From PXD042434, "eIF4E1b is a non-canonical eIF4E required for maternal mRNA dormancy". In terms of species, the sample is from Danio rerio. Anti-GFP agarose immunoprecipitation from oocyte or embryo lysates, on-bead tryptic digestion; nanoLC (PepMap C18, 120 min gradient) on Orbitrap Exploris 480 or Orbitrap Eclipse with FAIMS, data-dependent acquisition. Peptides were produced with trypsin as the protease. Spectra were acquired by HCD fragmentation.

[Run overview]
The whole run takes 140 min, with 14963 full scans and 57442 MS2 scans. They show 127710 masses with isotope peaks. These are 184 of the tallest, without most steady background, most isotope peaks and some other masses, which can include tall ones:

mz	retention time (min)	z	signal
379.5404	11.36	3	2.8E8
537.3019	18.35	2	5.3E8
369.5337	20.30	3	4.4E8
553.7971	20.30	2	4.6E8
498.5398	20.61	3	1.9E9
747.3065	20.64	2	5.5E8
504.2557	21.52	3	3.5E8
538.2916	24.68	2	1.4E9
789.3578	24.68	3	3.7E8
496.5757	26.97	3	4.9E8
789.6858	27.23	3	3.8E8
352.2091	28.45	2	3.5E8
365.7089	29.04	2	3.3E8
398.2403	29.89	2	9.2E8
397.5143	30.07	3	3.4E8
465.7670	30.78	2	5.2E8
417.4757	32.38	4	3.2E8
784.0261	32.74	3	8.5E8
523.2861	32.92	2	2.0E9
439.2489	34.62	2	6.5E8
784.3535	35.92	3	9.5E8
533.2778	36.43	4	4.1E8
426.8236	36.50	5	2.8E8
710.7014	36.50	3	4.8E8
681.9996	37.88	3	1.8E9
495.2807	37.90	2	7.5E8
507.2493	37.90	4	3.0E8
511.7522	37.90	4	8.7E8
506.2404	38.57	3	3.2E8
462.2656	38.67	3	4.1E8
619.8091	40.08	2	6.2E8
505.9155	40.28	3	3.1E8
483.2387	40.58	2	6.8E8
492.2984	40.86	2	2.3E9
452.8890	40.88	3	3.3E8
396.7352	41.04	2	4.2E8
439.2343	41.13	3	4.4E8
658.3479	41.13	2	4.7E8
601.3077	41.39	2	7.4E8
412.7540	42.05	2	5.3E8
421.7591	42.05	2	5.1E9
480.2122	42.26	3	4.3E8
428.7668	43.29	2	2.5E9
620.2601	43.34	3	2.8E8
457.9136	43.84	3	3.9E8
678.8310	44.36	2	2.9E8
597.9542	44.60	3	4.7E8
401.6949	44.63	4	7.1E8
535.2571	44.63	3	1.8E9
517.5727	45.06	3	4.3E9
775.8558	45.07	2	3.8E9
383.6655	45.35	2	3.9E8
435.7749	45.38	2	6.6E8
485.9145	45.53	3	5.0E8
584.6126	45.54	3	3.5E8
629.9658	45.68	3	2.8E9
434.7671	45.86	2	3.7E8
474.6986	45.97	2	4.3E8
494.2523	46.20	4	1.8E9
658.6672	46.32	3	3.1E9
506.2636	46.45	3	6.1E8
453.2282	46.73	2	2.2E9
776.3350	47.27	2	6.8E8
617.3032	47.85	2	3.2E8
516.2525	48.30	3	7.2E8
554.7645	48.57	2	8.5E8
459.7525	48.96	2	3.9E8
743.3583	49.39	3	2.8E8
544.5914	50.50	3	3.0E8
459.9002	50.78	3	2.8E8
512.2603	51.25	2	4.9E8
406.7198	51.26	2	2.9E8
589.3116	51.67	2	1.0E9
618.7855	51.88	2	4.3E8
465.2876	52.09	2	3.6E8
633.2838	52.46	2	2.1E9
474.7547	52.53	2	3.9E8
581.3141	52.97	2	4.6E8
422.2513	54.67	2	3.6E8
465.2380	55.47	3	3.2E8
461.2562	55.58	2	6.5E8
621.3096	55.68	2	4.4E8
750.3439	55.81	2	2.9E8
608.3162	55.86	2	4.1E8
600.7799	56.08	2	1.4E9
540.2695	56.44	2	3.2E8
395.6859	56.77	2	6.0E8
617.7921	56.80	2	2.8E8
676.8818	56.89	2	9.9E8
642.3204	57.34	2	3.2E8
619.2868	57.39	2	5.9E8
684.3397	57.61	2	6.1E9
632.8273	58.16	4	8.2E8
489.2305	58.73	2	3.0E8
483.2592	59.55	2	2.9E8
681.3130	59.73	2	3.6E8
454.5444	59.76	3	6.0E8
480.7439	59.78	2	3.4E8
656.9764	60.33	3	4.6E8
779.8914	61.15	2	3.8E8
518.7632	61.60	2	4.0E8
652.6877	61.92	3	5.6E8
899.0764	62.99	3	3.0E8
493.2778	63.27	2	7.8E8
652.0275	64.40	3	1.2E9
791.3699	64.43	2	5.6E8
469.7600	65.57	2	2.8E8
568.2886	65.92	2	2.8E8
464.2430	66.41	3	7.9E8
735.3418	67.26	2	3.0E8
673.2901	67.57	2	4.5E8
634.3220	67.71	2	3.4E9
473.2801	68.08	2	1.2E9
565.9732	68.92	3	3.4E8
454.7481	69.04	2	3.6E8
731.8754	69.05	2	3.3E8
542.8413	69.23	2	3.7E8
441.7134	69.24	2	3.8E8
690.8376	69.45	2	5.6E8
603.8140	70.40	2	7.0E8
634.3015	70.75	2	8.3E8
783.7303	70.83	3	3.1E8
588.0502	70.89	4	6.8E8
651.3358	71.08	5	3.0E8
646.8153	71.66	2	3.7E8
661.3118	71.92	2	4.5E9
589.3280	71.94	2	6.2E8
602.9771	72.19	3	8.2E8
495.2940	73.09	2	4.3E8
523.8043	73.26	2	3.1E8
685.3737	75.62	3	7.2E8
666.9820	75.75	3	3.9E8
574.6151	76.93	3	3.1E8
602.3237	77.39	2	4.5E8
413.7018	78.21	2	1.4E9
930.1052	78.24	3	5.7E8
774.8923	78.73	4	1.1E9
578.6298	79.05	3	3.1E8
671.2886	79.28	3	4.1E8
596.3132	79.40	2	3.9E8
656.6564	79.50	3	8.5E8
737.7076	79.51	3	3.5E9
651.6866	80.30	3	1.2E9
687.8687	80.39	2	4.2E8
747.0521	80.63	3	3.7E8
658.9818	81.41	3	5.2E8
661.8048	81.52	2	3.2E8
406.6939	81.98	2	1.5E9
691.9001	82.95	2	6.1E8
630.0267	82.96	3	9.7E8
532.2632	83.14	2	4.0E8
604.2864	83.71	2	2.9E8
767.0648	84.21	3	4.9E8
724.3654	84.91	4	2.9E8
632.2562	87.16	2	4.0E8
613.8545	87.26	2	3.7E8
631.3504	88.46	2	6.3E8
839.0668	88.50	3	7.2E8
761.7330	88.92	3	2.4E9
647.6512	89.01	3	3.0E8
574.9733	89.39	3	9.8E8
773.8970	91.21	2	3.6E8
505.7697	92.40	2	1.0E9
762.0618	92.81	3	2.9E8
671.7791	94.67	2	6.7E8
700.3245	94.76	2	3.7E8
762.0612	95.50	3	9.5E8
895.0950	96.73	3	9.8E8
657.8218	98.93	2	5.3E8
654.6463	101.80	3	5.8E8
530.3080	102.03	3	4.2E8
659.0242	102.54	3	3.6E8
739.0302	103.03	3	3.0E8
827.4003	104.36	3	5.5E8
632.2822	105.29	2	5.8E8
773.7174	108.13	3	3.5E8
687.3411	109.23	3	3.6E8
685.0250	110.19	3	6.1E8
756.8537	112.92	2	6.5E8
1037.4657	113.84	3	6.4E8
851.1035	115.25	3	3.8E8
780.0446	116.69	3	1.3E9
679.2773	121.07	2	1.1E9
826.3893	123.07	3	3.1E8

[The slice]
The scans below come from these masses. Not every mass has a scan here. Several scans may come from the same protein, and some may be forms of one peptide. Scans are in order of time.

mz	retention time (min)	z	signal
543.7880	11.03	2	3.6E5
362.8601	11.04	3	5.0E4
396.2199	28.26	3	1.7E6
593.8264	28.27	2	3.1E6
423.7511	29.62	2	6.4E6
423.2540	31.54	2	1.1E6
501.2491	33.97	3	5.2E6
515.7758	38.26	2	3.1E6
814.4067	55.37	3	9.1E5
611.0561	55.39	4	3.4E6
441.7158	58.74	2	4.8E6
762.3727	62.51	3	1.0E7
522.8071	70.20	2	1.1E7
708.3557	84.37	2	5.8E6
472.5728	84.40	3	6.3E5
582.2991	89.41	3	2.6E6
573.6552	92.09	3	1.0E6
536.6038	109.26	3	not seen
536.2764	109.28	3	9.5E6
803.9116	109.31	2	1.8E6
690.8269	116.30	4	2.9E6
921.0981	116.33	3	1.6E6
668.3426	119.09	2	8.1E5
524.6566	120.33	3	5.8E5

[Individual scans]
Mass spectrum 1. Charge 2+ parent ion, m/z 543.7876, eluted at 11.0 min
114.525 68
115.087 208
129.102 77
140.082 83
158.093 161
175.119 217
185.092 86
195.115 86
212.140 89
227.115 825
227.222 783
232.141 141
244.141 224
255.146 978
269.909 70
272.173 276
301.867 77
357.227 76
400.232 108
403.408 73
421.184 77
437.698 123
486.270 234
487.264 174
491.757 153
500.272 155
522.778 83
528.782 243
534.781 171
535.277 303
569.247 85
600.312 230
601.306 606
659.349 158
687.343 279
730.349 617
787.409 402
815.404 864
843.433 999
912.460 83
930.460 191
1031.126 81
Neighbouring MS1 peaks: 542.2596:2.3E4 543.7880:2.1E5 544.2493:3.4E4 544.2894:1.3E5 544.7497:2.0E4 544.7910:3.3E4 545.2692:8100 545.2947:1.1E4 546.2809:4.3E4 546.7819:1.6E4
Annotated peaks:
- 175.119: y1
- 272.173: y2
- 400.232: y3
- 487.264: y4
- 601.306: y5
- 730.349: y6
- 843.433: y7
- 500.272: y8 2+
- 244.141: b2
- 357.227: b3
- 486.270: b4
- 600.312: b5
- 687.343: b6
- 815.404: b7
- 912.460: b8
- 158.093: y1-NH3
- 255.146: y2-NH3
- 491.757: y8-NH3 2+
- 227.115: b2-NH3
- 659.349: a6
- 787.409: a7
- 534.781: p-H2O 2+
- 535.277: p-NH3 2+
Rank 1: SRLENSQPR
Confidence: 0.99
Competing matches: nothing close

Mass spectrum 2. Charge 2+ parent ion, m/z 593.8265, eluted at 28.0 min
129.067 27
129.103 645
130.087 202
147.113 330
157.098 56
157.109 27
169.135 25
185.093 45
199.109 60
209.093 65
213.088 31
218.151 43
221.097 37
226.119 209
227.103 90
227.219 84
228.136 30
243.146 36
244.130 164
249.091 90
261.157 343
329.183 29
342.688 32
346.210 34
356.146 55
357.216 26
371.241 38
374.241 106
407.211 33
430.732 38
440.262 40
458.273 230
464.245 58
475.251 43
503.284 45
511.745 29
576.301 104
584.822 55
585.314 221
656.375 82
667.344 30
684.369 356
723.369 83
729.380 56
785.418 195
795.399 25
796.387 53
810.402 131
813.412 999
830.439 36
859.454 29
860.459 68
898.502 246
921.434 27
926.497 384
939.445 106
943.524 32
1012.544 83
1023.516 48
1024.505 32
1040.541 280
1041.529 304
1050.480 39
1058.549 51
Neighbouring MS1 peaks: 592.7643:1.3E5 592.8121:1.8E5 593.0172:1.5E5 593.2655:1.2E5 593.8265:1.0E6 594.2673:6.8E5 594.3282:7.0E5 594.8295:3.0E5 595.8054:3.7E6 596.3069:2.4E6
Annotated peaks:
- 147.113: y1
- 261.157: y2
- 374.241: y3
- 503.284: y4
- 729.380: y6
- 371.241: b3
- 458.273: b4
- 684.369: b6
- 342.688: b6 2+
- 813.412: b7
- 407.211: b7 2+
- 926.497: b8
- 1040.541: b9
- 129.103: y1-H2O
- 130.087: y1-NH3
- 243.146: y2-H2O
- 244.130: y2-NH3
- 357.216: y3-NH3
- 440.262: b4-H2O
- 667.344: b6-NH3
- 795.399: b7-H2O
- 796.387: b7-NH3
- 1023.516: b9-NH3
- 656.375: a6
- 785.418: a7
- 898.502: a8
- 1012.544: a9
- 584.822: p-H2O 2+
- 585.314: p-NH3 2+
- 157.098: int(SP-CO)
- 185.093: int(SP)
- 199.109: int(PE-CO)
- 209.093: int(PE-H2O)
- 227.103: int(PE)
- 228.136: int(LN)
- 356.146: int(PEE)
Rank 1: RTLSPEELNK
Confidence: 0.99
Competing matches: nothing close
Likely also present: M[+15.9949]TESFTEQAK, 2+, precursor 594.27. Ions: y2 218.151, b2 249.091, y3 346.210, y4 475.251, y5 576.301, y6 723.369, y7 810.402, y8 939.445

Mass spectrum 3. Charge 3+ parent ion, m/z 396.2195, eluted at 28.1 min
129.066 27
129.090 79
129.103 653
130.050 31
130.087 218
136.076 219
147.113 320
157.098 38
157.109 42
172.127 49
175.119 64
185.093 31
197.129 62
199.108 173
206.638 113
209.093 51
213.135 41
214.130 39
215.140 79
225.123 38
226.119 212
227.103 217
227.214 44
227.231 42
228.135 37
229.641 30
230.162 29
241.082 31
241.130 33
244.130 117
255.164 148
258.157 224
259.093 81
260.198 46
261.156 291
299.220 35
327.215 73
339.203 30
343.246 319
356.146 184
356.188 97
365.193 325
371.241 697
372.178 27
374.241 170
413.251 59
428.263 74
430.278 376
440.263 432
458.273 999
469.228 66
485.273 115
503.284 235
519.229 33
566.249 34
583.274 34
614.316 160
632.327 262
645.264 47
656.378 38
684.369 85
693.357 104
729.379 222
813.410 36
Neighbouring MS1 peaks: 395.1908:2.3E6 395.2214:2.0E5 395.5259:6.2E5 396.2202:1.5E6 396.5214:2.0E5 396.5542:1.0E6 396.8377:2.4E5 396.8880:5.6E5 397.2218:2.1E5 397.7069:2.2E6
The same neutral mass as scan 2, in a different charge state and at about the same time. Recurring here: that scan's b4, b6, b7, y1, y2, y3, y4 and y6.
Annotated peaks:
- 147.113: y1
- 261.156: y2
- 374.241: y3
- 503.284: y4
- 632.327: y5
- 729.379: y6
- 365.193: y6 2+
- 258.157: b2
- 371.241: b3
- 458.273: b4
- 229.641: b4 2+
- 684.369: b6
- 813.410: b7
- 129.103: y1-H2O
- 130.087: y1-NH3
- 244.130: y2-NH3
- 485.273: y4-H2O
- 614.316: y5-H2O
- 356.188: y6-H2O 2+
- 241.130: b2-NH3
- 440.263: b4-H2O
- 230.162: a2
- 343.246: a3
- 430.278: a4
- 656.378: a6
- 157.098: int(SP-CO)
- 185.093: int(SP)
- 197.129: int(TL-H2O)
- 199.108: int(PE-CO)
- 209.093: int(PE-H2O)
- 215.140: int(TL)
- 227.103: int(PE)
- 228.135: int(LN)
- 241.082: int(EE-H2O)
- 259.093: int(EE)
- 356.146: int(PEE)
- 372.178: int(EEL)
- 469.228: int(PEEL)
- 583.274: int(PEELN)
Rank 1: RTLSPEELNK
Confidence: 0.99
Competing matches: nothing close

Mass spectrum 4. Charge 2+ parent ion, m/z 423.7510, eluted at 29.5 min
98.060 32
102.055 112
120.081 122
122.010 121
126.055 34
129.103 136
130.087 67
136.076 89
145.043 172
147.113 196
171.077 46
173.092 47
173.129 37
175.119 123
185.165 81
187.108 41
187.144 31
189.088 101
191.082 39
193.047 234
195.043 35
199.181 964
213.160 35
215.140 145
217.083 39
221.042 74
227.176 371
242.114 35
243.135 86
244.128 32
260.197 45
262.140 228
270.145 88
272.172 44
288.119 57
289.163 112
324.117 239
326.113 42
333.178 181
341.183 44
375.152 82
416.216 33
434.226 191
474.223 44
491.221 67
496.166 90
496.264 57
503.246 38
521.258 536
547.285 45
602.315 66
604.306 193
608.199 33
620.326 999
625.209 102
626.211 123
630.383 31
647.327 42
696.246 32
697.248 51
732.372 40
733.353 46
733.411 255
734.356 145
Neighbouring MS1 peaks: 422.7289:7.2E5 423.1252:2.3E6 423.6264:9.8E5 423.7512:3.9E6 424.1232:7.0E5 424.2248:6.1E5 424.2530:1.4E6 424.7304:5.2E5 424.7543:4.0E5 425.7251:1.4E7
Annotated peaks:
- 147.113: y1
- 262.140: y2
- 333.178: y3
- 434.226: y4
- 521.258: y5
- 620.326: y6
- 733.411: y7
- 227.176: b2
- 129.103: y1-H2O
- 130.087: y1-NH3
- 244.128: y2-H2O
- 416.216: y4-H2O
- 503.246: y5-H2O
- 602.315: y6-H2O
- 199.181: a2
- 171.077: int(ST-H2O)
- 173.092: int(TA)
- 185.165: int(LV-CO)
- 187.108: int(VS)
- 189.088: int(ST)
- 213.160: int(LV)
- 288.119: int(TAD)
- 375.152: int(STAD)
Rank 1: LLVSTADK
Confidence: 0.99
Competing matches: nothing close

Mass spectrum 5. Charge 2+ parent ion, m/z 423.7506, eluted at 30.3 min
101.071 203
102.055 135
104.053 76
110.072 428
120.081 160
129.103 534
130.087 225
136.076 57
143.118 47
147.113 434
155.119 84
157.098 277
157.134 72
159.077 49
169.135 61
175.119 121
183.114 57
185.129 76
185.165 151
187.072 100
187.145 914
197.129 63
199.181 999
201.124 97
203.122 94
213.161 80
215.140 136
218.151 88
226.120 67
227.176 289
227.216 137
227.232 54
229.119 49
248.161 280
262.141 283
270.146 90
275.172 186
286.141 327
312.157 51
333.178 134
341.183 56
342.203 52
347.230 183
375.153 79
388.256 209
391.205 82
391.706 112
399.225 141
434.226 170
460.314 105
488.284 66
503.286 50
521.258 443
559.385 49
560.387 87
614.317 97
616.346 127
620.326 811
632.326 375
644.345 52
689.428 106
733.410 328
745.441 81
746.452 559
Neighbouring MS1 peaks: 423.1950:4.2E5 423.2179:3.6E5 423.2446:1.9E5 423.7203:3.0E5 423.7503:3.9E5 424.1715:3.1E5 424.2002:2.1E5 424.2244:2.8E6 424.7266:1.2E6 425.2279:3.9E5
Same precursor as scan 4. Recurring here: scan 4's b2, y1, y2, y3, y4, y5, y6 and y7.
Annotated peaks:
- 147.113: y1
- 262.141: y2
- 333.178: y3
- 434.226: y4
- 521.258: y5
- 620.326: y6
- 733.410: y7
- 227.176: b2
- 129.103: y1-H2O
- 130.087: y1-NH3
- 199.181: a2
- 375.153: int(STAD)
Rank 1: LLVSTADK
Confidence: 0.99
Competing matches: nothing close

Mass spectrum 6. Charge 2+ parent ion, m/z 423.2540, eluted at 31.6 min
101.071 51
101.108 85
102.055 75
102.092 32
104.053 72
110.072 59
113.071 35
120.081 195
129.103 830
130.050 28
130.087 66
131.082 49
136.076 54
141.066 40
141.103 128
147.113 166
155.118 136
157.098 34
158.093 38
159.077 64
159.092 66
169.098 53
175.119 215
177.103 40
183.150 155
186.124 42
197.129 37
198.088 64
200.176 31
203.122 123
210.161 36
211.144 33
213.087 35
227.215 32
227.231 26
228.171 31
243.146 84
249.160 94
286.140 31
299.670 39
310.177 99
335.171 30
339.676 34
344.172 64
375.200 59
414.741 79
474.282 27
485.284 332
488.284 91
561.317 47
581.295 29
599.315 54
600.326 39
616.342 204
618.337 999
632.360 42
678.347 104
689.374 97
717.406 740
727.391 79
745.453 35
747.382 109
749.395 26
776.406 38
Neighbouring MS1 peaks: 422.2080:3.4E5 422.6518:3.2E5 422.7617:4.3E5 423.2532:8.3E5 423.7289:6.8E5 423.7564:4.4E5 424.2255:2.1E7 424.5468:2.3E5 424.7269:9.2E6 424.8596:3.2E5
Annotated peaks:
- 175.119: y1
- 474.282: y3
- 561.317: y4
- 618.337: y5
- 717.406: y6
- 228.171: b2
- 158.093: y1-NH3
- 344.172: y2-NH3
- 600.326: y5-H2O
- 210.161: b2-H2O
- 211.144: b2-NH3
- 101.108: a1
- 200.176: a2
- 414.741: p-NH3 2+
- 159.092: immonium W
Rank 1: KVGSLWR
Confidence: 0.95
Competing matches: nothing close

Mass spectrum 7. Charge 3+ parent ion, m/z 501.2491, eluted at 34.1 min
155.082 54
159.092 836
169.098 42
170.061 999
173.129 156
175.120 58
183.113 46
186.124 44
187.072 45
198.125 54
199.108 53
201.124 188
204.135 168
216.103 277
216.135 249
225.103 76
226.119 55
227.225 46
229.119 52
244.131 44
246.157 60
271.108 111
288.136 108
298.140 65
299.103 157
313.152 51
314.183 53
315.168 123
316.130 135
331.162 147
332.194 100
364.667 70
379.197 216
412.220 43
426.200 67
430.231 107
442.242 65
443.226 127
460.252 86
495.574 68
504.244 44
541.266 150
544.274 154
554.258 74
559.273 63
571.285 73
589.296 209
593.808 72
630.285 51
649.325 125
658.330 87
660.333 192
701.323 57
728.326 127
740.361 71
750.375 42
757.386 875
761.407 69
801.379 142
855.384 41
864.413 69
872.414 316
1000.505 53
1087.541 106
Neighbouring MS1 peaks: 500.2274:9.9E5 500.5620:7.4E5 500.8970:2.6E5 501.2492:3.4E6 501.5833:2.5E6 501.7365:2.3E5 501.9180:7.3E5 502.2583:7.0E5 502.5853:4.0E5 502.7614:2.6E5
Annotated peaks:
- 204.135: y2
- 332.194: y3
- 460.252: y4
- 589.296: y5
- 660.333: y6
- 757.386: y7
- 379.197: y7 2+
- 872.414: y8
- 1000.505: y9
- 1087.541: y10
- 544.274: y10 2+
- 593.808: y11 2+
- 658.330: y12 2+
- 316.130: b2
- 186.124: y2-H2O
- 314.183: y3-H2O
- 315.168: y3-NH3
- 442.242: y4-H2O
- 443.226: y4-NH3
- 571.285: y5-H2O
- 740.361: y7-NH3
- 855.384: y8-NH3
- 649.325: y12-H2O 2+
- 728.326: b6-NH3
- 364.667: b6-NH3 2+
- 288.136: a2
- 495.574: p-NH3 3+
- 169.098: int(PA)
- 198.125: int(SK-H2O)
- 201.124: int(EV-CO)
- 216.135: int(SK)
- 229.119: int(EV)
- 244.131: int(KD)
- 298.140: int(PAE)
- 313.152: int(SKD-H2O)
- 331.162: int(SKD)
- 412.220: int(KDPA)
- 426.200: int(PAEQ)
- 430.231: int(VSKD)
- 554.258: int(PAEQQ)
- 159.092: immonium W
Rank 1: WEVSKDPAEQQGK
Confidence: 0.99
Competing matches: nothing close

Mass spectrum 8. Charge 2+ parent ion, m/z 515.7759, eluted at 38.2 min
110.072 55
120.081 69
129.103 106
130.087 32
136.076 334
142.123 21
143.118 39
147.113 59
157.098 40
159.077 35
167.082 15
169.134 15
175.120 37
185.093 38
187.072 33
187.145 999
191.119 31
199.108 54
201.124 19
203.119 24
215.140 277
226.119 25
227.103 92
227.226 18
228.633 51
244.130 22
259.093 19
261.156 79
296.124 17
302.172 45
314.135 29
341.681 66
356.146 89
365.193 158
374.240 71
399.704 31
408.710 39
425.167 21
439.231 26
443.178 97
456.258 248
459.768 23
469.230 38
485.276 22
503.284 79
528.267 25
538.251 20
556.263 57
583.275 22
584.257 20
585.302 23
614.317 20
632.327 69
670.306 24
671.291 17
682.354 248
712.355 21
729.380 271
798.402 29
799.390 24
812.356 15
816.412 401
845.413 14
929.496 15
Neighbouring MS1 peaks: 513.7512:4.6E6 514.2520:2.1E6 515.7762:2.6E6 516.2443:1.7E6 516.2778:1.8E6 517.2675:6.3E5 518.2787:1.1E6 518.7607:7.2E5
Relative to scan 3, this peptide measures about 156.10 Da lighter. Recurring here: that scan's y1, y2, y3, y4, y5, y6 and y6 2+. Moved by the same mass: that scan's b3 to 215.140 (b2 here), b4 to 302.172 (b3 here), b6 to 528.267 (b5 here).
Annotated peaks:
- 147.113: y1
- 261.156: y2
- 374.240: y3
- 503.284: y4
- 632.327: y5
- 729.380: y6
- 365.193: y6 2+
- 816.412: y7
- 408.710: y7 2+
- 929.496: y8
- 215.140: b2
- 302.172: b3
- 528.267: b5
- 129.103: y1-H2O
- 130.087: y1-NH3
- 244.130: y2-NH3
- 485.276: y4-H2O
- 614.317: y5-H2O
- 712.355: y6-NH3
- 798.402: y7-H2O
- 799.390: y7-NH3
- 399.704: y7-H2O 2+
- 187.145: a2
- 157.098: int(SP-CO)
- 167.082: int(SP-H2O)
- 185.093: int(SP)
- 199.108: int(PE-CO)
- 201.124: int(LS)
- 227.103: int(PE)
- 259.093: int(EE)
- 296.124: int(SPE-H2O)
- 314.135: int(SPE)
- 356.146: int(PEE)
- 443.178: int(SPEE)
- 469.230: int(PEEL)
- 583.275: int(PEELN)
Rank 1: TLSPEELNK
Confidence: 0.99
Competing matches: nothing close

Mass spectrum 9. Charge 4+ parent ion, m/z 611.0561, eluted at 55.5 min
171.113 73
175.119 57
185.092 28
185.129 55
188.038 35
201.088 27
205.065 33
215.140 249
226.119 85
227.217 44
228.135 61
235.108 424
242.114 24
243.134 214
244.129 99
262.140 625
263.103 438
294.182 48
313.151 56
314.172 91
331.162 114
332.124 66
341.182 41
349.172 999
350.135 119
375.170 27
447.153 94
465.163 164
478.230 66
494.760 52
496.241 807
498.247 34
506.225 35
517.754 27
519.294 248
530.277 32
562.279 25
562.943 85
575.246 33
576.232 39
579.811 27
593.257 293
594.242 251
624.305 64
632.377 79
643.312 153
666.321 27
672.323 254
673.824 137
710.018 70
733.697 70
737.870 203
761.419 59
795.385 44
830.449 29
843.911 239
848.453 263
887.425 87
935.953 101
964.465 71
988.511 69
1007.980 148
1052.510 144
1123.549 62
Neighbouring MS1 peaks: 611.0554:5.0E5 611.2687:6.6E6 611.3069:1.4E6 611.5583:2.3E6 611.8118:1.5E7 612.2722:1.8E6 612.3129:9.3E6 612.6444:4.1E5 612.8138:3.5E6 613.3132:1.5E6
Annotated peaks:
- 175.119: y1
- 673.824: y11 2+
- 737.870: y12 2+
- 795.385: y13 2+
- 843.911: y14 2+
- 562.943: y14 3+
- 887.425: y15 2+
- 935.953: y16 2+
- 624.305: y16 3+
- 964.465: y17 2+
- 643.312: y17 3+
- 1007.980: y18 2+
- 672.323: y18 3+
- 710.018: y19 3+
- 733.697: y20 3+
- 243.134: b2
- 314.172: b3
- 215.140: a2
- 242.114: int(SGP)
- 341.182: int(PDK)
Rank 1: LEALSGPSPDKPALSEEEMERR
Confidence: 0.99
Competing matches: nothing close
Likely also present: VAGM[+15.9949]SELPGAFK, 2+, precursor 611.81. Ions: b2 171.113, b3 228.135, y2 294.182, b4 375.170, y5 519.294, y6 632.377, y7 761.419, y8 848.453, y10 1052.510, y11 1123.549

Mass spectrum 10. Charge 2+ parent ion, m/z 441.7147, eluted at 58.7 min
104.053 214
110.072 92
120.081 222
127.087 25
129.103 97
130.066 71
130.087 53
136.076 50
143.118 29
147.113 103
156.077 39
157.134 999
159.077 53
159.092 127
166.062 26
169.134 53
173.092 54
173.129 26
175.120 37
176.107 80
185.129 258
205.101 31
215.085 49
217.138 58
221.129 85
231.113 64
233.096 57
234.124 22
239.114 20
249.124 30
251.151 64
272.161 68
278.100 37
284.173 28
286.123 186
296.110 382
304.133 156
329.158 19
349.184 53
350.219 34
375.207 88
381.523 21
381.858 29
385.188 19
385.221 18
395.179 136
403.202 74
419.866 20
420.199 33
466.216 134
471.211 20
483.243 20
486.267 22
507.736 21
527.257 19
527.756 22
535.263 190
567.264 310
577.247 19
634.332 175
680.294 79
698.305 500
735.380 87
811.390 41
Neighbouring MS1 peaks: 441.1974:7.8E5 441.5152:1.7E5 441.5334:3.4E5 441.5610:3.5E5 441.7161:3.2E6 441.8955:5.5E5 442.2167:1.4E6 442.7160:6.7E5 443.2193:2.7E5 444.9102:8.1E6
Annotated peaks:
- 147.113: y1
- 296.110: y2
- 395.179: y3
- 466.216: y4
- 567.264: y5
- 698.305: y6
- 811.390: y7
- 185.129: b2
- 129.103: y1-H2O
- 130.087: y1-NH3
- 278.100: y2-H2O
- 680.294: y6-H2O
- 157.134: a2
- 173.092: int(TA)
- 205.101: int(MT-CO)
- 215.085: int(MT-H2O)
- 233.096: int(MT)
- 272.161: int(TAV)
- 286.123: int(MTA-H2O)
- 304.133: int(MTA)
- 403.202: int(MTAV)
- 104.053: immonium M
Rank 1: ALMTAVC[+45.9877]K
Confidence: 0.90
Competing matches: nothing close

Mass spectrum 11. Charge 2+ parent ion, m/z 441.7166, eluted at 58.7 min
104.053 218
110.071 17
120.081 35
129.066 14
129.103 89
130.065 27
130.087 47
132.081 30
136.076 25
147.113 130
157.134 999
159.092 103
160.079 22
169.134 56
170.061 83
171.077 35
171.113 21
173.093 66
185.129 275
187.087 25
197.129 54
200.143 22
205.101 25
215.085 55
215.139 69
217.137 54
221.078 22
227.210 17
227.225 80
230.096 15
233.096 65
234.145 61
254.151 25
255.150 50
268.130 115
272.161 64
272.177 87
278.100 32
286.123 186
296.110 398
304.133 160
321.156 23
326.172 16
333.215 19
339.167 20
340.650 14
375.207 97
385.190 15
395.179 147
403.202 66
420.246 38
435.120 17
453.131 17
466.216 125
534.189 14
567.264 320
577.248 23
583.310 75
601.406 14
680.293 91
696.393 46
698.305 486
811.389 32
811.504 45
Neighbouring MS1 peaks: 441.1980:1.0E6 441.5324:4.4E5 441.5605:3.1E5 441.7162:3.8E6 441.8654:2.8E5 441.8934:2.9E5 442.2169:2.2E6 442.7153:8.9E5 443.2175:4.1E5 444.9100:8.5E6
Same precursor as scan 10 and at about the same time. Shared peaks include scan 10's b2, y1, y2, y3, y4, y5, y6 and y7.
Annotated peaks:
- 147.113: y1
- 296.110: y2
- 395.179: y3
- 466.216: y4
- 567.264: y5
- 698.305: y6
- 811.389: y7
- 185.129: b2
- 129.103: y1-H2O
- 130.087: y1-NH3
- 278.100: y2-H2O
- 680.293: y6-H2O
- 340.650: y6-H2O 2+
- 157.134: a2
- 171.113: int(AV)
- 173.093: int(TA)
- 205.101: int(MT-CO)
- 215.085: int(MT-H2O)
- 233.096: int(MT)
- 254.151: int(TAV-H2O)
- 272.161: int(TAV)
- 286.123: int(MTA-H2O)
- 304.133: int(MTA)
- 403.202: int(MTAV)
- 104.053: immonium M
Rank 1: ALMTAVC[+45.9877]K
Confidence: 0.90
Competing matches: nothing close

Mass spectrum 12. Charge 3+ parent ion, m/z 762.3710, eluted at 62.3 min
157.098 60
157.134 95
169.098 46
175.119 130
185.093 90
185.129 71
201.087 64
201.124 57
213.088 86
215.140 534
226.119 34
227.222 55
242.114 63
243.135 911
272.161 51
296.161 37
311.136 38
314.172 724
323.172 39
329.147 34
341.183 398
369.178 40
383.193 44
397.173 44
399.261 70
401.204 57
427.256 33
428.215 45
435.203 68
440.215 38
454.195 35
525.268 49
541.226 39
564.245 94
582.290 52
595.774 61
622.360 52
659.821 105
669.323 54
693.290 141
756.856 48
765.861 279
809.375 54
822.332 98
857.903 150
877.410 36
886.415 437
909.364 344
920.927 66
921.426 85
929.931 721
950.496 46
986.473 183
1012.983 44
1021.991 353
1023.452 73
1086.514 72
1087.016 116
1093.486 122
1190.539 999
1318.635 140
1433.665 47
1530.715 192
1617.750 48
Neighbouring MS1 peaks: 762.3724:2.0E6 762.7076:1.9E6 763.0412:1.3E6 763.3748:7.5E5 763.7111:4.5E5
Against scan 9, this peptide measures about 156.10 Da lighter. The peaks in common include scan 9's b2, b3 and y1. Moved by the same mass, divided by the ion's charge: that scan's y11 2+ to 595.774 (y10 2+ here), y12 2+ to 659.821 (y11 2+ here), y14 2+ to 765.861 (y13 2+ here), y15 2+ to 809.375 (y14 2+ here), y16 2+ to 857.903 (y15 2+ here).
Annotated peaks:
- 175.119: y1
- 435.203: y3
- 564.245: y4
- 693.290: y5
- 822.332: y6
- 909.364: y7
- 1093.486: y9
- 1190.539: y10
- 595.774: y10 2+
- 1318.635: y11
- 659.821: y11 2+
- 1433.665: y12
- 1530.715: y13
- 765.861: y13 2+
- 1617.750: y14
- 809.375: y14 2+
- 857.903: y15 2+
- 886.415: y16 2+
- 929.931: y17 2+
- 986.473: y18 2+
- 1021.991: y19 2+
- 1086.514: y20 2+
- 243.135: b2
- 314.172: b3
- 427.256: b4
- 756.856: y13-H2O 2+
- 877.410: y16-H2O 2+
- 920.927: y17-H2O 2+
- 921.426: y17-NH3 2+
- 1012.983: y19-H2O 2+
- 296.161: b3-H2O
- 215.140: a2
- 399.261: a4
- 157.098: int(PS-CO)
- 157.134: int(AL-CO)
- 169.098: int(PA)
- 185.093: int(PS)
- 185.129: int(AL)
- 201.087: int(EA)
- 201.124: int(LS)
- 213.088: int(PD)
- 242.114: int(SGP)
- 272.161: int(ALS)
- 329.147: int(SGPS)
- 341.183: int(PDK)
- 397.173: int(PSPD)
- 401.204: int(EALS)
- 428.215: int(SPDK)
- 525.268: int(PSPDK)
- 622.360: int(PDKPAL)
- 1087.016: y20 2+ isotope
Rank 1: LEALSGPSPDKPALSEEEMER
Confidence: 0.99
Competing matches: nothing close

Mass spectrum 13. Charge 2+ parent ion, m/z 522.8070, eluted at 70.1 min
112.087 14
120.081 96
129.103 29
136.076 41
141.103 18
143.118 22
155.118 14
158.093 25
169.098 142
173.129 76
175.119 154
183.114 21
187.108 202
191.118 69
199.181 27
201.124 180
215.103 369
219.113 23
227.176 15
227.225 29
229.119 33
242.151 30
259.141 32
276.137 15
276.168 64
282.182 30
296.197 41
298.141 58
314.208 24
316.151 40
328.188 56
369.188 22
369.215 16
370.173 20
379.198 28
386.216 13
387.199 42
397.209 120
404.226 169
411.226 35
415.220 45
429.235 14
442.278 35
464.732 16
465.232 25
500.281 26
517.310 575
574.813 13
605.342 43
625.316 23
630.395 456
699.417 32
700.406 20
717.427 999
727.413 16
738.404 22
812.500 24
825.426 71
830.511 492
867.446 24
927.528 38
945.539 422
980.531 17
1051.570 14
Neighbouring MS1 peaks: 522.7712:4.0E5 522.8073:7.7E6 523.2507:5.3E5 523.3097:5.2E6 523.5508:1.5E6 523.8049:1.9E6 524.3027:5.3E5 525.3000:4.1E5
Annotated peaks:
- 175.119: y1
- 276.168: y2
- 404.226: y3
- 517.310: y4
- 630.395: y5
- 717.427: y6
- 830.511: y7
- 945.539: y8
- 215.103: b2
- 328.188: b3
- 415.220: b4
- 158.093: y1-NH3
- 259.141: y2-NH3
- 386.216: y3-H2O
- 387.199: y3-NH3
- 500.281: y4-NH3
- 699.417: y6-H2O
- 700.406: y6-NH3
- 812.500: y7-H2O
- 927.528: y8-H2O
- 397.209: b4-H2O
- 187.108: a2
- 173.129: int(LS-CO)
- 183.114: int(LS-H2O)
- 199.181: int(II-CO)
- 201.124: int(LS)
- 227.176: int(II)
- 229.119: int(DL)
- 242.151: int(IQ)
- 296.197: int(LSI-H2O)
- 298.141: int(DLS-H2O)
- 314.208: int(LSI)
- 316.151: int(DLS)
- 429.235: int(DLSI)
- 112.087: immonium R-NH3
Rank 1: VDLSIIQTR
Confidence: 0.99
Competing matches: nothing close
Likely also present: AFGYYGPLR, 2+, precursor 522.27. Ions: b2 219.113, b3 276.137, y4 442.278, y5 605.342, y7 825.426

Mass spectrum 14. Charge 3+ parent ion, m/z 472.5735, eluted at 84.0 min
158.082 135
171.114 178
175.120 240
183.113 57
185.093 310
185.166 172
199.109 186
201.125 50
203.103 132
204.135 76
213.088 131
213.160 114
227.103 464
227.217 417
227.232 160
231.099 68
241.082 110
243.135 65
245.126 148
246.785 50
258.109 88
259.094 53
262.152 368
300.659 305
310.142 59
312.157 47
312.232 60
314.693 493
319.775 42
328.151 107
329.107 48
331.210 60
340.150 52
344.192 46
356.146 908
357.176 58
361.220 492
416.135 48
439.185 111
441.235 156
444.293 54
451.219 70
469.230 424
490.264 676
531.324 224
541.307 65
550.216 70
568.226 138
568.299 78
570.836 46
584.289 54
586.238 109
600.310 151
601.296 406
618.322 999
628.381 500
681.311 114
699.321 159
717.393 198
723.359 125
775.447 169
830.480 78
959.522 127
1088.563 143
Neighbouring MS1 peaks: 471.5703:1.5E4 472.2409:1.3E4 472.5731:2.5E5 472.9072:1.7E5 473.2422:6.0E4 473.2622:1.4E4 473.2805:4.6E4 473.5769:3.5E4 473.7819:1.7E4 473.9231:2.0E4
Annotated peaks:
- 175.120: y1
- 262.152: y2
- 361.220: y3
- 490.264: y4
- 618.322: y5
- 717.393: y6
- 830.480: y7
- 959.522: y8
- 1088.563: y9
- 231.099: b2
- 328.151: b3
- 586.238: b5
- 699.321: b6
- 245.126: y2-NH3
- 344.192: y3-NH3
- 600.310: y5-H2O
- 601.296: y5-NH3
- 300.659: y5-H2O 2+
- 213.088: b2-H2O
- 310.142: b3-H2O
- 439.185: b4-H2O
- 568.226: b5-H2O
- 681.311: b6-H2O
- 203.103: a2
- 171.114: int(TP-CO)
- 185.166: int(LV-CO)
- 199.109: int(TP)
- 213.160: int(LV)
- 227.103: int(PE)
- 241.082: int(EE-H2O)
- 243.135: int(EL)
- 258.109: int(QE)
- 259.094: int(EE)
- 356.146: int(PEE)
- 357.176: int(VQE)
- 469.230: int(PEEL)
- 568.299: int(PEELV)
Rank 1: ETPEELVQEVSR
Confidence: 0.99
Competing matches: nothing close

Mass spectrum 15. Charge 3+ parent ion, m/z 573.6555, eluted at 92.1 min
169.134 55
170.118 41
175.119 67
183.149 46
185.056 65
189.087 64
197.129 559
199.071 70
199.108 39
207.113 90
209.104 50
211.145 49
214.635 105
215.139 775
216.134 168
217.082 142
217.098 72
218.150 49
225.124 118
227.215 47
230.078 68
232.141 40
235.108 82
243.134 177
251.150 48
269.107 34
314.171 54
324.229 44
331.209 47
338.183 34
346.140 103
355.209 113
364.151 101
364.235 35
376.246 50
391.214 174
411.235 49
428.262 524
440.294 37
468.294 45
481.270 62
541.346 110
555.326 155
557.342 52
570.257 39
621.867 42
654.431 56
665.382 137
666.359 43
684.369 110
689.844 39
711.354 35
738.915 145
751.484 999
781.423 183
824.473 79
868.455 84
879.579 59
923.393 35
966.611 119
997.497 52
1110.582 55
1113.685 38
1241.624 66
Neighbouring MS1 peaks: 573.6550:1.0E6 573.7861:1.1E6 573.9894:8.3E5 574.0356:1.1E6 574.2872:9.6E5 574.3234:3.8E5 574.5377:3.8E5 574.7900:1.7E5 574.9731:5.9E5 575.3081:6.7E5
Annotated peaks:
- 175.119: y1
- 232.141: y2
- 331.209: y3
- 428.262: y4
- 214.635: y4 2+
- 541.346: y5
- 654.431: y6
- 751.484: y7
- 376.246: y7 2+
- 879.579: y8
- 440.294: y8 2+
- 966.611: y9
- 1113.685: y10
- 557.342: y10 2+
- 621.867: y11 2+
- 665.382: y12 2+
- 738.915: y13 2+
- 243.134: b2
- 411.235: y4-NH3
- 225.124: b2-H2O
- 215.139: a2
- 169.134: int(PV-CO)
- 183.149: int(PL-CO)
- 189.087: int(SE-CO)
- 197.129: int(PV)
- 199.071: int(SE-H2O)
- 207.113: int(FS-CO)
- 211.145: int(PL)
- 216.134: int(SK)
- 217.082: int(SE)
- 217.098: int(FS-H2O)
- 235.108: int(FS)
- 324.229: int(PLL)
- 346.140: int(FSE-H2O)
- 364.151: int(FSE)
Rank 1: ELFSEFSKPLLPVGR
Confidence: 0.99
Competing matches: nothing close

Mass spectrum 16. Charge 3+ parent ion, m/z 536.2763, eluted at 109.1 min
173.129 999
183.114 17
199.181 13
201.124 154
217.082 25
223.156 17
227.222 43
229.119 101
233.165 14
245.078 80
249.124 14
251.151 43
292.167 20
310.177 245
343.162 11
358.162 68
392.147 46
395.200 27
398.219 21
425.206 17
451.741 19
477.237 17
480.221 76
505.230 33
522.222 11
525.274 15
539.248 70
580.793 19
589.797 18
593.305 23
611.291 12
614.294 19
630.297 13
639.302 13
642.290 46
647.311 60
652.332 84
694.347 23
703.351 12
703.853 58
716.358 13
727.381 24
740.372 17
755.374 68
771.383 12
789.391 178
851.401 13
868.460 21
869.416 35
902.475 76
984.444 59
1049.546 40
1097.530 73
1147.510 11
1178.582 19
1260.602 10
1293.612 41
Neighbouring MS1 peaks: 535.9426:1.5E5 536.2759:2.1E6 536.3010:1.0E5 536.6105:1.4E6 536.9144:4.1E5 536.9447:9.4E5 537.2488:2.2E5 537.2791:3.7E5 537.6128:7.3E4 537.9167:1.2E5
Annotated peaks:
- 310.177: y2
- 425.206: y3
- 539.248: y4
- 652.332: y5
- 789.391: y6
- 395.200: y6 2+
- 902.475: y7
- 451.741: y7 2+
- 1049.546: y8
- 525.274: y8 2+
- 1178.582: y9
- 589.797: y9 2+
- 1293.612: y10
- 647.311: y10 2+
- 703.853: y11 2+
- 201.124: b2
- 292.167: y2-H2O
- 522.222: y4-NH3
- 771.383: y6-H2O
- 580.793: y9-H2O 2+
- 183.114: b2-H2O
- 173.129: a2
- 217.082: int(DE-CO)
- 223.156: int(LH-CO)
- 229.119: int(ID)
- 245.078: int(DE)
- 251.151: int(LH)
- 343.162: int(IND)
- 358.162: int(IDE)
- 392.147: int(DEF)
- 398.219: int(FLH)
- 480.221: int(HIND)
- 505.230: int(IDEF)
Rank 1: SIIDEFLHINDYK
Confidence: 0.99
Competing matches: nothing close

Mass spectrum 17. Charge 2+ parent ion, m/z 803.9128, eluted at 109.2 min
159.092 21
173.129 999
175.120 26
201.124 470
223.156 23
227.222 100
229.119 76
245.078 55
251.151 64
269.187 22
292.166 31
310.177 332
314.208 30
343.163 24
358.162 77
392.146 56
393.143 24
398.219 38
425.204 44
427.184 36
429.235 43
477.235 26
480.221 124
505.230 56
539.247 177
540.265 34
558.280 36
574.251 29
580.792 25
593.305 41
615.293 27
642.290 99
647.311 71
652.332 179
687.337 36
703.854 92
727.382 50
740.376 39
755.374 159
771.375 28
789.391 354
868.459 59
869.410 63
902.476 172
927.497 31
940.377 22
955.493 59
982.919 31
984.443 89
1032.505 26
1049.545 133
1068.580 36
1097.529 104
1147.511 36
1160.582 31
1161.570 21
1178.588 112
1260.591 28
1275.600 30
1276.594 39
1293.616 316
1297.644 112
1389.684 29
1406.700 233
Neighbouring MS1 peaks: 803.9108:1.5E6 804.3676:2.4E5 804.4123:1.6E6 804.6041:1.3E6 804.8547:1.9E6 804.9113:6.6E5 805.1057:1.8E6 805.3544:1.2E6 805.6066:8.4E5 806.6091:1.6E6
Same neutral mass as scan 16, in a different charge state and at about the same time. Recurring here: that scan's y5, y6, y7, y8, y9, y10, y10 2+ and y11 2+.
Annotated peaks:
- 310.177: y2
- 425.204: y3
- 539.247: y4
- 652.332: y5
- 789.391: y6
- 902.476: y7
- 1049.545: y8
- 1178.588: y9
- 1293.616: y10
- 647.311: y10 2+
- 1406.700: y11
- 703.854: y11 2+
- 201.124: b2
- 314.208: b3
- 429.235: b4
- 558.280: b5
- 955.493: b8
- 1068.580: b9
- 1297.644: b11
- 292.166: y2-H2O
- 771.375: y6-H2O
- 1160.582: y9-H2O
- 1161.570: y9-NH3
- 580.792: y9-H2O 2+
- 1275.600: y10-H2O
- 1276.594: y10-NH3
- 1389.684: y11-NH3
- 540.265: b5-H2O
- 687.337: b6-H2O
- 173.129: a2
- 927.497: a8
- 223.156: int(LH-CO)
- 229.119: int(ID)
- 245.078: int(DE)
- 251.151: int(LH)
- 343.163: int(IND)
- 358.162: int(IDE)
- 392.146: int(DEF)
- 393.143: int(NDY)
- 398.219: int(FLH)
- 480.221: int(HIND)
- 505.230: int(IDEF)
Rank 1: SIIDEFLHINDYK
Confidence: 0.99
Competing matches: nothing close

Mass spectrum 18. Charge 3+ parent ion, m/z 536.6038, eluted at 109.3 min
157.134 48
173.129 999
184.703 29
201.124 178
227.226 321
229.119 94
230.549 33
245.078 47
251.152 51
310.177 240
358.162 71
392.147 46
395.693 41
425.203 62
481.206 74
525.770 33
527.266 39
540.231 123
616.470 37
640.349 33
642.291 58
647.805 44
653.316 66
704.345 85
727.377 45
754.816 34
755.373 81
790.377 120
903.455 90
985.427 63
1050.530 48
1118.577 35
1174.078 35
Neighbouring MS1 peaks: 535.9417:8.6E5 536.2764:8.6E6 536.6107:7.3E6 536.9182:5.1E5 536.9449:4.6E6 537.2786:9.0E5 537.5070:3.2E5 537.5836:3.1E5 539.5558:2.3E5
Compared with scan 17, the neutral mass is about 0.98 Da heavier. The peaks in common include that scan's b2, y2 and y3. Moved by the same mass: scan 17's y4 to 540.231, y5 to 653.316, y6 to 790.377, y7 to 903.455, y8 to 1050.530.
Annotated peaks:
- 310.177: y2
- 425.203: y3
- 540.231: y4
- 653.316: y5
- 790.377: y6
- 395.693: y6 2+
- 903.455: y7
- 1050.530: y8
- 525.770: y8 2+
- 647.805: y10 2+
- 704.345: y11 2+
- 201.124: b2
- 173.129: a2
- 229.119: int(ID)
- 245.078: int(DE)
- 251.152: int(LH)
- 358.162: int(IDE)
- 392.147: int(DEF)
- 481.206: int(HIN[+0.9840]D)
- 527.266: int(EFLH)
Rank 1: SIIDEFLHIN[+0.9840]DYK
Confidence: 0.99
Competing matches: nothing close

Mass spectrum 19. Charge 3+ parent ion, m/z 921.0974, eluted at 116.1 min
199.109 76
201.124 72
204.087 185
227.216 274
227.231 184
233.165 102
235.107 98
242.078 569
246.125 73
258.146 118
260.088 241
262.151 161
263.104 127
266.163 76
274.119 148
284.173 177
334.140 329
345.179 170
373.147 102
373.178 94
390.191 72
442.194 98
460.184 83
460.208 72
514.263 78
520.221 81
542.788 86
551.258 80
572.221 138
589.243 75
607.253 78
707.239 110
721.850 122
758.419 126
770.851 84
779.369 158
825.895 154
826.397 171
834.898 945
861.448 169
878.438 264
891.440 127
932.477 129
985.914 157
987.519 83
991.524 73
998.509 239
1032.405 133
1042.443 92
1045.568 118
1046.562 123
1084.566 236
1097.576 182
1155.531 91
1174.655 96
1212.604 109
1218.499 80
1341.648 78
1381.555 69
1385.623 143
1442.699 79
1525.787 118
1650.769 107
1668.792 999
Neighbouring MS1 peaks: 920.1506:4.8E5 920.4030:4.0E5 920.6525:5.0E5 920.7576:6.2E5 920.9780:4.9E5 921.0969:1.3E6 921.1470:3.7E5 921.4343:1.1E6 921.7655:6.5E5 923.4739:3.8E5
Annotated peaks:
- 284.173: y2
- 514.263: y4
- 861.448: y7
- 998.509: y8
- 1097.576: y9
- 1212.604: y10
- 1341.648: y11
- 1442.699: y12
- 721.850: y12 2+
- 1668.792: y14
- 834.898: y14 2+
- 891.440: y15 2+
- 260.088: b3
- 460.208: b5
- 266.163: y2-H2O
- 1650.769: y14-H2O
- 825.895: y14-H2O 2+
- 242.078: b3-H2O
- 442.194: b5-H2O
- 201.124: int(LS)
- 235.107: int(SF)
- 246.125: int(SW-CO)
- 258.146: int(SGL)
- 263.104: int(DF)
- 274.119: int(SW)
- 334.140: int(ADF)
- 345.179: int(SGLS)
- 460.184: int(SWAD)
- 520.221: int(WADF)
- 572.221: int(PETED)
- 826.397: y14-H2O 2+ isotope
Rank 1: DSGLSWADFIPETEDVHSFITEHK with an M+1 precursor
Confidence: 0.99
Competing matches: nothing close

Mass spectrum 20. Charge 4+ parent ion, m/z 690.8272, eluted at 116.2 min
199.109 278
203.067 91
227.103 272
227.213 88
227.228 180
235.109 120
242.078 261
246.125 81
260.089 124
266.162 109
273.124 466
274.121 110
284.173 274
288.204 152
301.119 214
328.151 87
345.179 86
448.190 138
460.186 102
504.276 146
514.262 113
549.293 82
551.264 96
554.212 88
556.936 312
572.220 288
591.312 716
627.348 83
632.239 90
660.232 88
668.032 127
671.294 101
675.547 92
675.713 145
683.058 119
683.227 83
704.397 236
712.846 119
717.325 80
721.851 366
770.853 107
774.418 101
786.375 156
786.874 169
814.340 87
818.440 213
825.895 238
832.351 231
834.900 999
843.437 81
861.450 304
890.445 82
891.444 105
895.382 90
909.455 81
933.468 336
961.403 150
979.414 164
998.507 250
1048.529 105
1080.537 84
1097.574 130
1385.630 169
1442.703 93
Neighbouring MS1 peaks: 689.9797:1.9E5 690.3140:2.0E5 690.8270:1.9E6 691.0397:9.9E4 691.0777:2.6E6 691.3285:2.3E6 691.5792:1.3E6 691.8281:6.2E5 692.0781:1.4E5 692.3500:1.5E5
Annotated peaks:
- 284.173: y2
- 514.262: y4
- 627.348: y5
- 774.418: y6
- 861.450: y7
- 998.507: y8
- 1097.574: y9
- 549.293: y9 2+
- 1442.703: y12
- 721.851: y12 2+
- 786.375: y13 2+
- 834.900: y14 2+
- 556.936: y14 3+
- 891.444: y15 2+
- 203.067: b2
- 260.089: b3
- 717.325: b7
- 832.351: b8
- 979.414: b9
- 266.162: y2-H2O
- 843.437: y7-H2O
- 712.846: y12-H2O 2+
- 825.895: y14-H2O 2+
- 242.078: b3-H2O
- 814.340: b8-H2O
- 961.403: b9-H2O
- 199.109: int(PE-CO)
- 227.103: int(PE)
- 235.109: int(SF)
- 246.125: int(SW-CO)
- 274.121: int(SW)
- 328.151: int(PET)
- 345.179: int(SGLS)
- 460.186: int(SWAD)
- 572.220: int(PETED)
- 671.294: int(PETEDV)
- 786.874: y13 2+ isotope
Rank 1: DSGLSWADFIPETEDVHSFITEHK
Confidence: 0.99
Competing matches: nothing close

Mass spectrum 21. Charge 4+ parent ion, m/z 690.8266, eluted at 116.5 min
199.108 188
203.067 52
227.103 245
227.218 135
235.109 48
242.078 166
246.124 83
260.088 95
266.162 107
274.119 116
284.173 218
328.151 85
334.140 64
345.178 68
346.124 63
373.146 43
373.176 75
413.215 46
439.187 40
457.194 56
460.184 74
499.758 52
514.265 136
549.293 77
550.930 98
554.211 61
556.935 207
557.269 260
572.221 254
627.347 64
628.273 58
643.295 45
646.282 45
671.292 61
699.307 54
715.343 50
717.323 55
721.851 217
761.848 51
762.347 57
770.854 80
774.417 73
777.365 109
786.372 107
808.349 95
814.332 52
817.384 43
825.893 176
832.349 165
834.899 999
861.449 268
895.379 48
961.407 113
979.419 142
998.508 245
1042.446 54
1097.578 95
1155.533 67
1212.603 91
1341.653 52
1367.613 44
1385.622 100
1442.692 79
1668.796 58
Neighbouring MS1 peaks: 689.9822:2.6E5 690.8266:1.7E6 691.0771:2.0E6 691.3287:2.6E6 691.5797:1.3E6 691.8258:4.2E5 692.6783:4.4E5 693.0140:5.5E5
Same precursor as scan 20 and at about the same time. The peaks in common include that scan's y8, y9, y9 2+, y12, y12 2+, y13 2+, y14 2+ and y14 3+.
Annotated peaks:
- 284.173: y2
- 413.215: y3
- 514.265: y4
- 627.347: y5
- 774.417: y6
- 861.449: y7
- 998.508: y8
- 499.758: y8 2+
- 1097.578: y9
- 549.293: y9 2+
- 1212.603: y10
- 1341.653: y11
- 1442.692: y12
- 721.851: y12 2+
- 786.372: y13 2+
- 1668.796: y14
- 834.899: y14 2+
- 556.935: y14 3+
- 203.067: b2
- 260.088: b3
- 373.176: b4
- 646.282: b6
- 717.323: b7
- 832.349: b8
- 979.419: b9
- 266.162: y2-H2O
- 777.365: y13-H2O 2+
- 825.893: y14-H2O 2+
- 242.078: b3-H2O
- 628.273: b6-H2O
- 699.307: b7-H2O
- 814.332: b8-H2O
- 961.407: b9-H2O
- 345.178: a4
- 199.108: int(PE-CO)
- 227.103: int(PE)
- 235.109: int(SF)
- 246.124: int(SW-CO)
- 274.119: int(SW)
- 328.151: int(PET)
- 334.140: int(ADF)
- 346.124: int(TED)
- 457.194: int(PETE)
- 460.184: int(SWAD)
- 572.221: int(PETED)
- 671.292: int(PETEDV)
- 557.269: y14 3+ isotope
Rank 1: DSGLSWADFIPETEDVHSFITEHK
Confidence: 0.99
Competing matches: nothing close

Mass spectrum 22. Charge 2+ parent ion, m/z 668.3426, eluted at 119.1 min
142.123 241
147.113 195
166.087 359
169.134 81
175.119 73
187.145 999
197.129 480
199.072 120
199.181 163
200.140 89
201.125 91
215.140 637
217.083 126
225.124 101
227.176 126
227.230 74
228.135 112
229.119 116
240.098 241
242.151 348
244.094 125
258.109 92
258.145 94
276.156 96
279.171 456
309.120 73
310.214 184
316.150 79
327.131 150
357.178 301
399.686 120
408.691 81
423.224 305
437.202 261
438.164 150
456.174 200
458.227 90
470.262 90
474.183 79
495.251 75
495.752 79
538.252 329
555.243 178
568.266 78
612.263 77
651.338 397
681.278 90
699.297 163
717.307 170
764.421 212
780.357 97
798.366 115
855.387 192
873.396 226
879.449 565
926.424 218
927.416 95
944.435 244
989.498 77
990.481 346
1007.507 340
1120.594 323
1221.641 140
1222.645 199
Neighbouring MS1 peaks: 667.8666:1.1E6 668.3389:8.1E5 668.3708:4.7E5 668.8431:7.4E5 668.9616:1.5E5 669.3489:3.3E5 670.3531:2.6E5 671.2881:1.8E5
Annotated peaks:
- 166.087: y1
- 279.171: y2
- 258.109: b2
- 474.183: b4
- 717.307: b7
- 873.396: b9
- 944.435: b10
- 240.098: b2-H2O
- 327.131: b3-H2O
- 456.174: b4-H2O
- 555.243: b5-H2O
- 612.263: b6-H2O
- 699.297: b7-H2O
- 798.366: b8-H2O
- 855.387: b9-H2O
- 926.424: b10-H2O
- 927.416: b10-NH3
- 228.135: int(VGA)
- 242.151: int(GAL)
- 316.150: int(SEV)
Rank 1: EQSEVGSVGALLF
Confidence: 0.99
Competing matches: nothing close
Likely also present: ITLQDILDFEK, 2+, precursor 667.87. Ions: y1 147.113, b2 215.140, y2 276.156, y3 423.224, y4 538.252, y5 651.338, y6 764.421, y7 879.449, y8 1007.507, y9 1120.594, y10 1221.641

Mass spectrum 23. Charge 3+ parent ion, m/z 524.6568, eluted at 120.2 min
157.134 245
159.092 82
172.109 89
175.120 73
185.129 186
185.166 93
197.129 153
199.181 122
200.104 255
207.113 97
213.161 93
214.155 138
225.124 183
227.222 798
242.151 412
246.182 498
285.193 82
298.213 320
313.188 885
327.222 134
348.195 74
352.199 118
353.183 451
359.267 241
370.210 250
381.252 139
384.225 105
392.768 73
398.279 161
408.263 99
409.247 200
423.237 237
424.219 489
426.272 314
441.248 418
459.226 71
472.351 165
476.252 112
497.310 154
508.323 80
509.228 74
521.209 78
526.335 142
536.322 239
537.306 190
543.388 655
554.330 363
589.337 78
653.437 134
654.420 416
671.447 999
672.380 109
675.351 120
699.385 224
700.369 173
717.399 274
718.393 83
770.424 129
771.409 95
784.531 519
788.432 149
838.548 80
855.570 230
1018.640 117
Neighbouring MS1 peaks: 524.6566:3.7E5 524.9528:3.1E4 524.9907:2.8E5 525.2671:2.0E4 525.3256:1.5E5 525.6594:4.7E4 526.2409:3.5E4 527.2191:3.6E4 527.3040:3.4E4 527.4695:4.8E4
Annotated peaks:
- 246.182: y2
- 359.267: y3
- 472.351: y4
- 543.388: y5
- 671.447: y6
- 784.531: y7
- 392.768: y7 2+
- 855.570: y8
- 1018.640: y9
- 242.151: b2
- 370.210: b3
- 441.248: b4
- 554.330: b5
- 717.399: b6
- 788.432: b7
- 654.420: y6-NH3
- 838.548: y8-NH3
- 225.124: b2-NH3
- 352.199: b3-H2O
- 353.183: b3-NH3
- 423.237: b4-H2O
- 424.219: b4-NH3
- 536.322: b5-H2O
- 537.306: b5-NH3
- 699.385: b6-H2O
- 700.369: b6-NH3
- 770.424: b7-H2O
- 771.409: b7-NH3
- 214.155: a2
- 526.335: a5
- 157.134: int(AL-CO)
- 172.109: int(QA-CO)
- 185.129: int(AL)
- 185.166: int(IV-CO)
- 200.104: int(QA)
- 213.161: int(IV)
- 298.213: int(ALI)
- 313.188: int(LQA)
- 348.195: int(ALY)
- 384.225: int(ALQA)
- 426.272: int(LQAL)
- 476.252: int(QALY)
Rank 1: QLQALYALQALIVK
Confidence: 0.99
Competing matches: nothing close

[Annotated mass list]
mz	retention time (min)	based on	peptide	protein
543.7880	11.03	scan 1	SRLENSQPR	eif4g3b
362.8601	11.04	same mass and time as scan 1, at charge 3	SRLENSQPR	eif4g3b
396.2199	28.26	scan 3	RTLSPEELNK	eif4g3b
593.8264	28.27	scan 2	RTLSPEELNK	eif4g3b
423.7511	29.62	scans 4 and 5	LLVSTADK	eif4g3b
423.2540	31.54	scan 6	KVGSLWR	eif4g3b
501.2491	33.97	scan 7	WEVSKDPAEQQGK	eif4g3b
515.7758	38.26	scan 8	TLSPEELNK	eif4g3b
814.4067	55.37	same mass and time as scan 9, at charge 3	LEALSGPSPDKPALSEEEMERR	eif4g3b
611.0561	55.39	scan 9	LEALSGPSPDKPALSEEEMERR	eif4g3b
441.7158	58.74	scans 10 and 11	ALMTAVC[+45.9877]K	eif4g3b
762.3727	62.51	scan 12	LEALSGPSPDKPALSEEEMER	eif4g3b
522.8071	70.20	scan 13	VDLSIIQTR	eif4g3b
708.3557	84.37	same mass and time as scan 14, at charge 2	ETPEELVQEVSR	eif4g3b
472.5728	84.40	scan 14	ETPEELVQEVSR	eif4g3b
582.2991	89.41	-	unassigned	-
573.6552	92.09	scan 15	ELFSEFSKPLLPVGR	eif4g3b
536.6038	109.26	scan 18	SIIDEFLHIN[+0.9840]DYK	eif4g3b
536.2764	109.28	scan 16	SIIDEFLHINDYK	eif4g3b
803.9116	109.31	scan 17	SIIDEFLHINDYK	eif4g3b
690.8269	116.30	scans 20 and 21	DSGLSWADFIPETEDVHSFITEHK	eif4g3b
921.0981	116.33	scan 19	DSGLSWADFIPETEDVHSFITEHK with an M+1 precursor	eif4g3b
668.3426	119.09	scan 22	EQSEVGSVGALLF	sec61al2
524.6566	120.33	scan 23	QLQALYALQALIVK	eif4g3b

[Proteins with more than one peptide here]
- Scans 1, 2, 3, 4, 5, 6, 7, 8, 9, 10, 11, 12, 13, 14, 15, 16, 17, 18, 19, 20, 21 and 23: 15 peptides of Eukaryotic translation initiation factor 4 gamma 3 isoform X1 (eif4g3b, A0AC58IL91). These scans cover residues 1308-1319, 1330-1346, 1352-1373, 1376-1388, 1485-1499, 1519-1549, 1567-1576, 1613-1620, 1632-1640, 1655-1668 and 1697-1709 of its 1733 residues.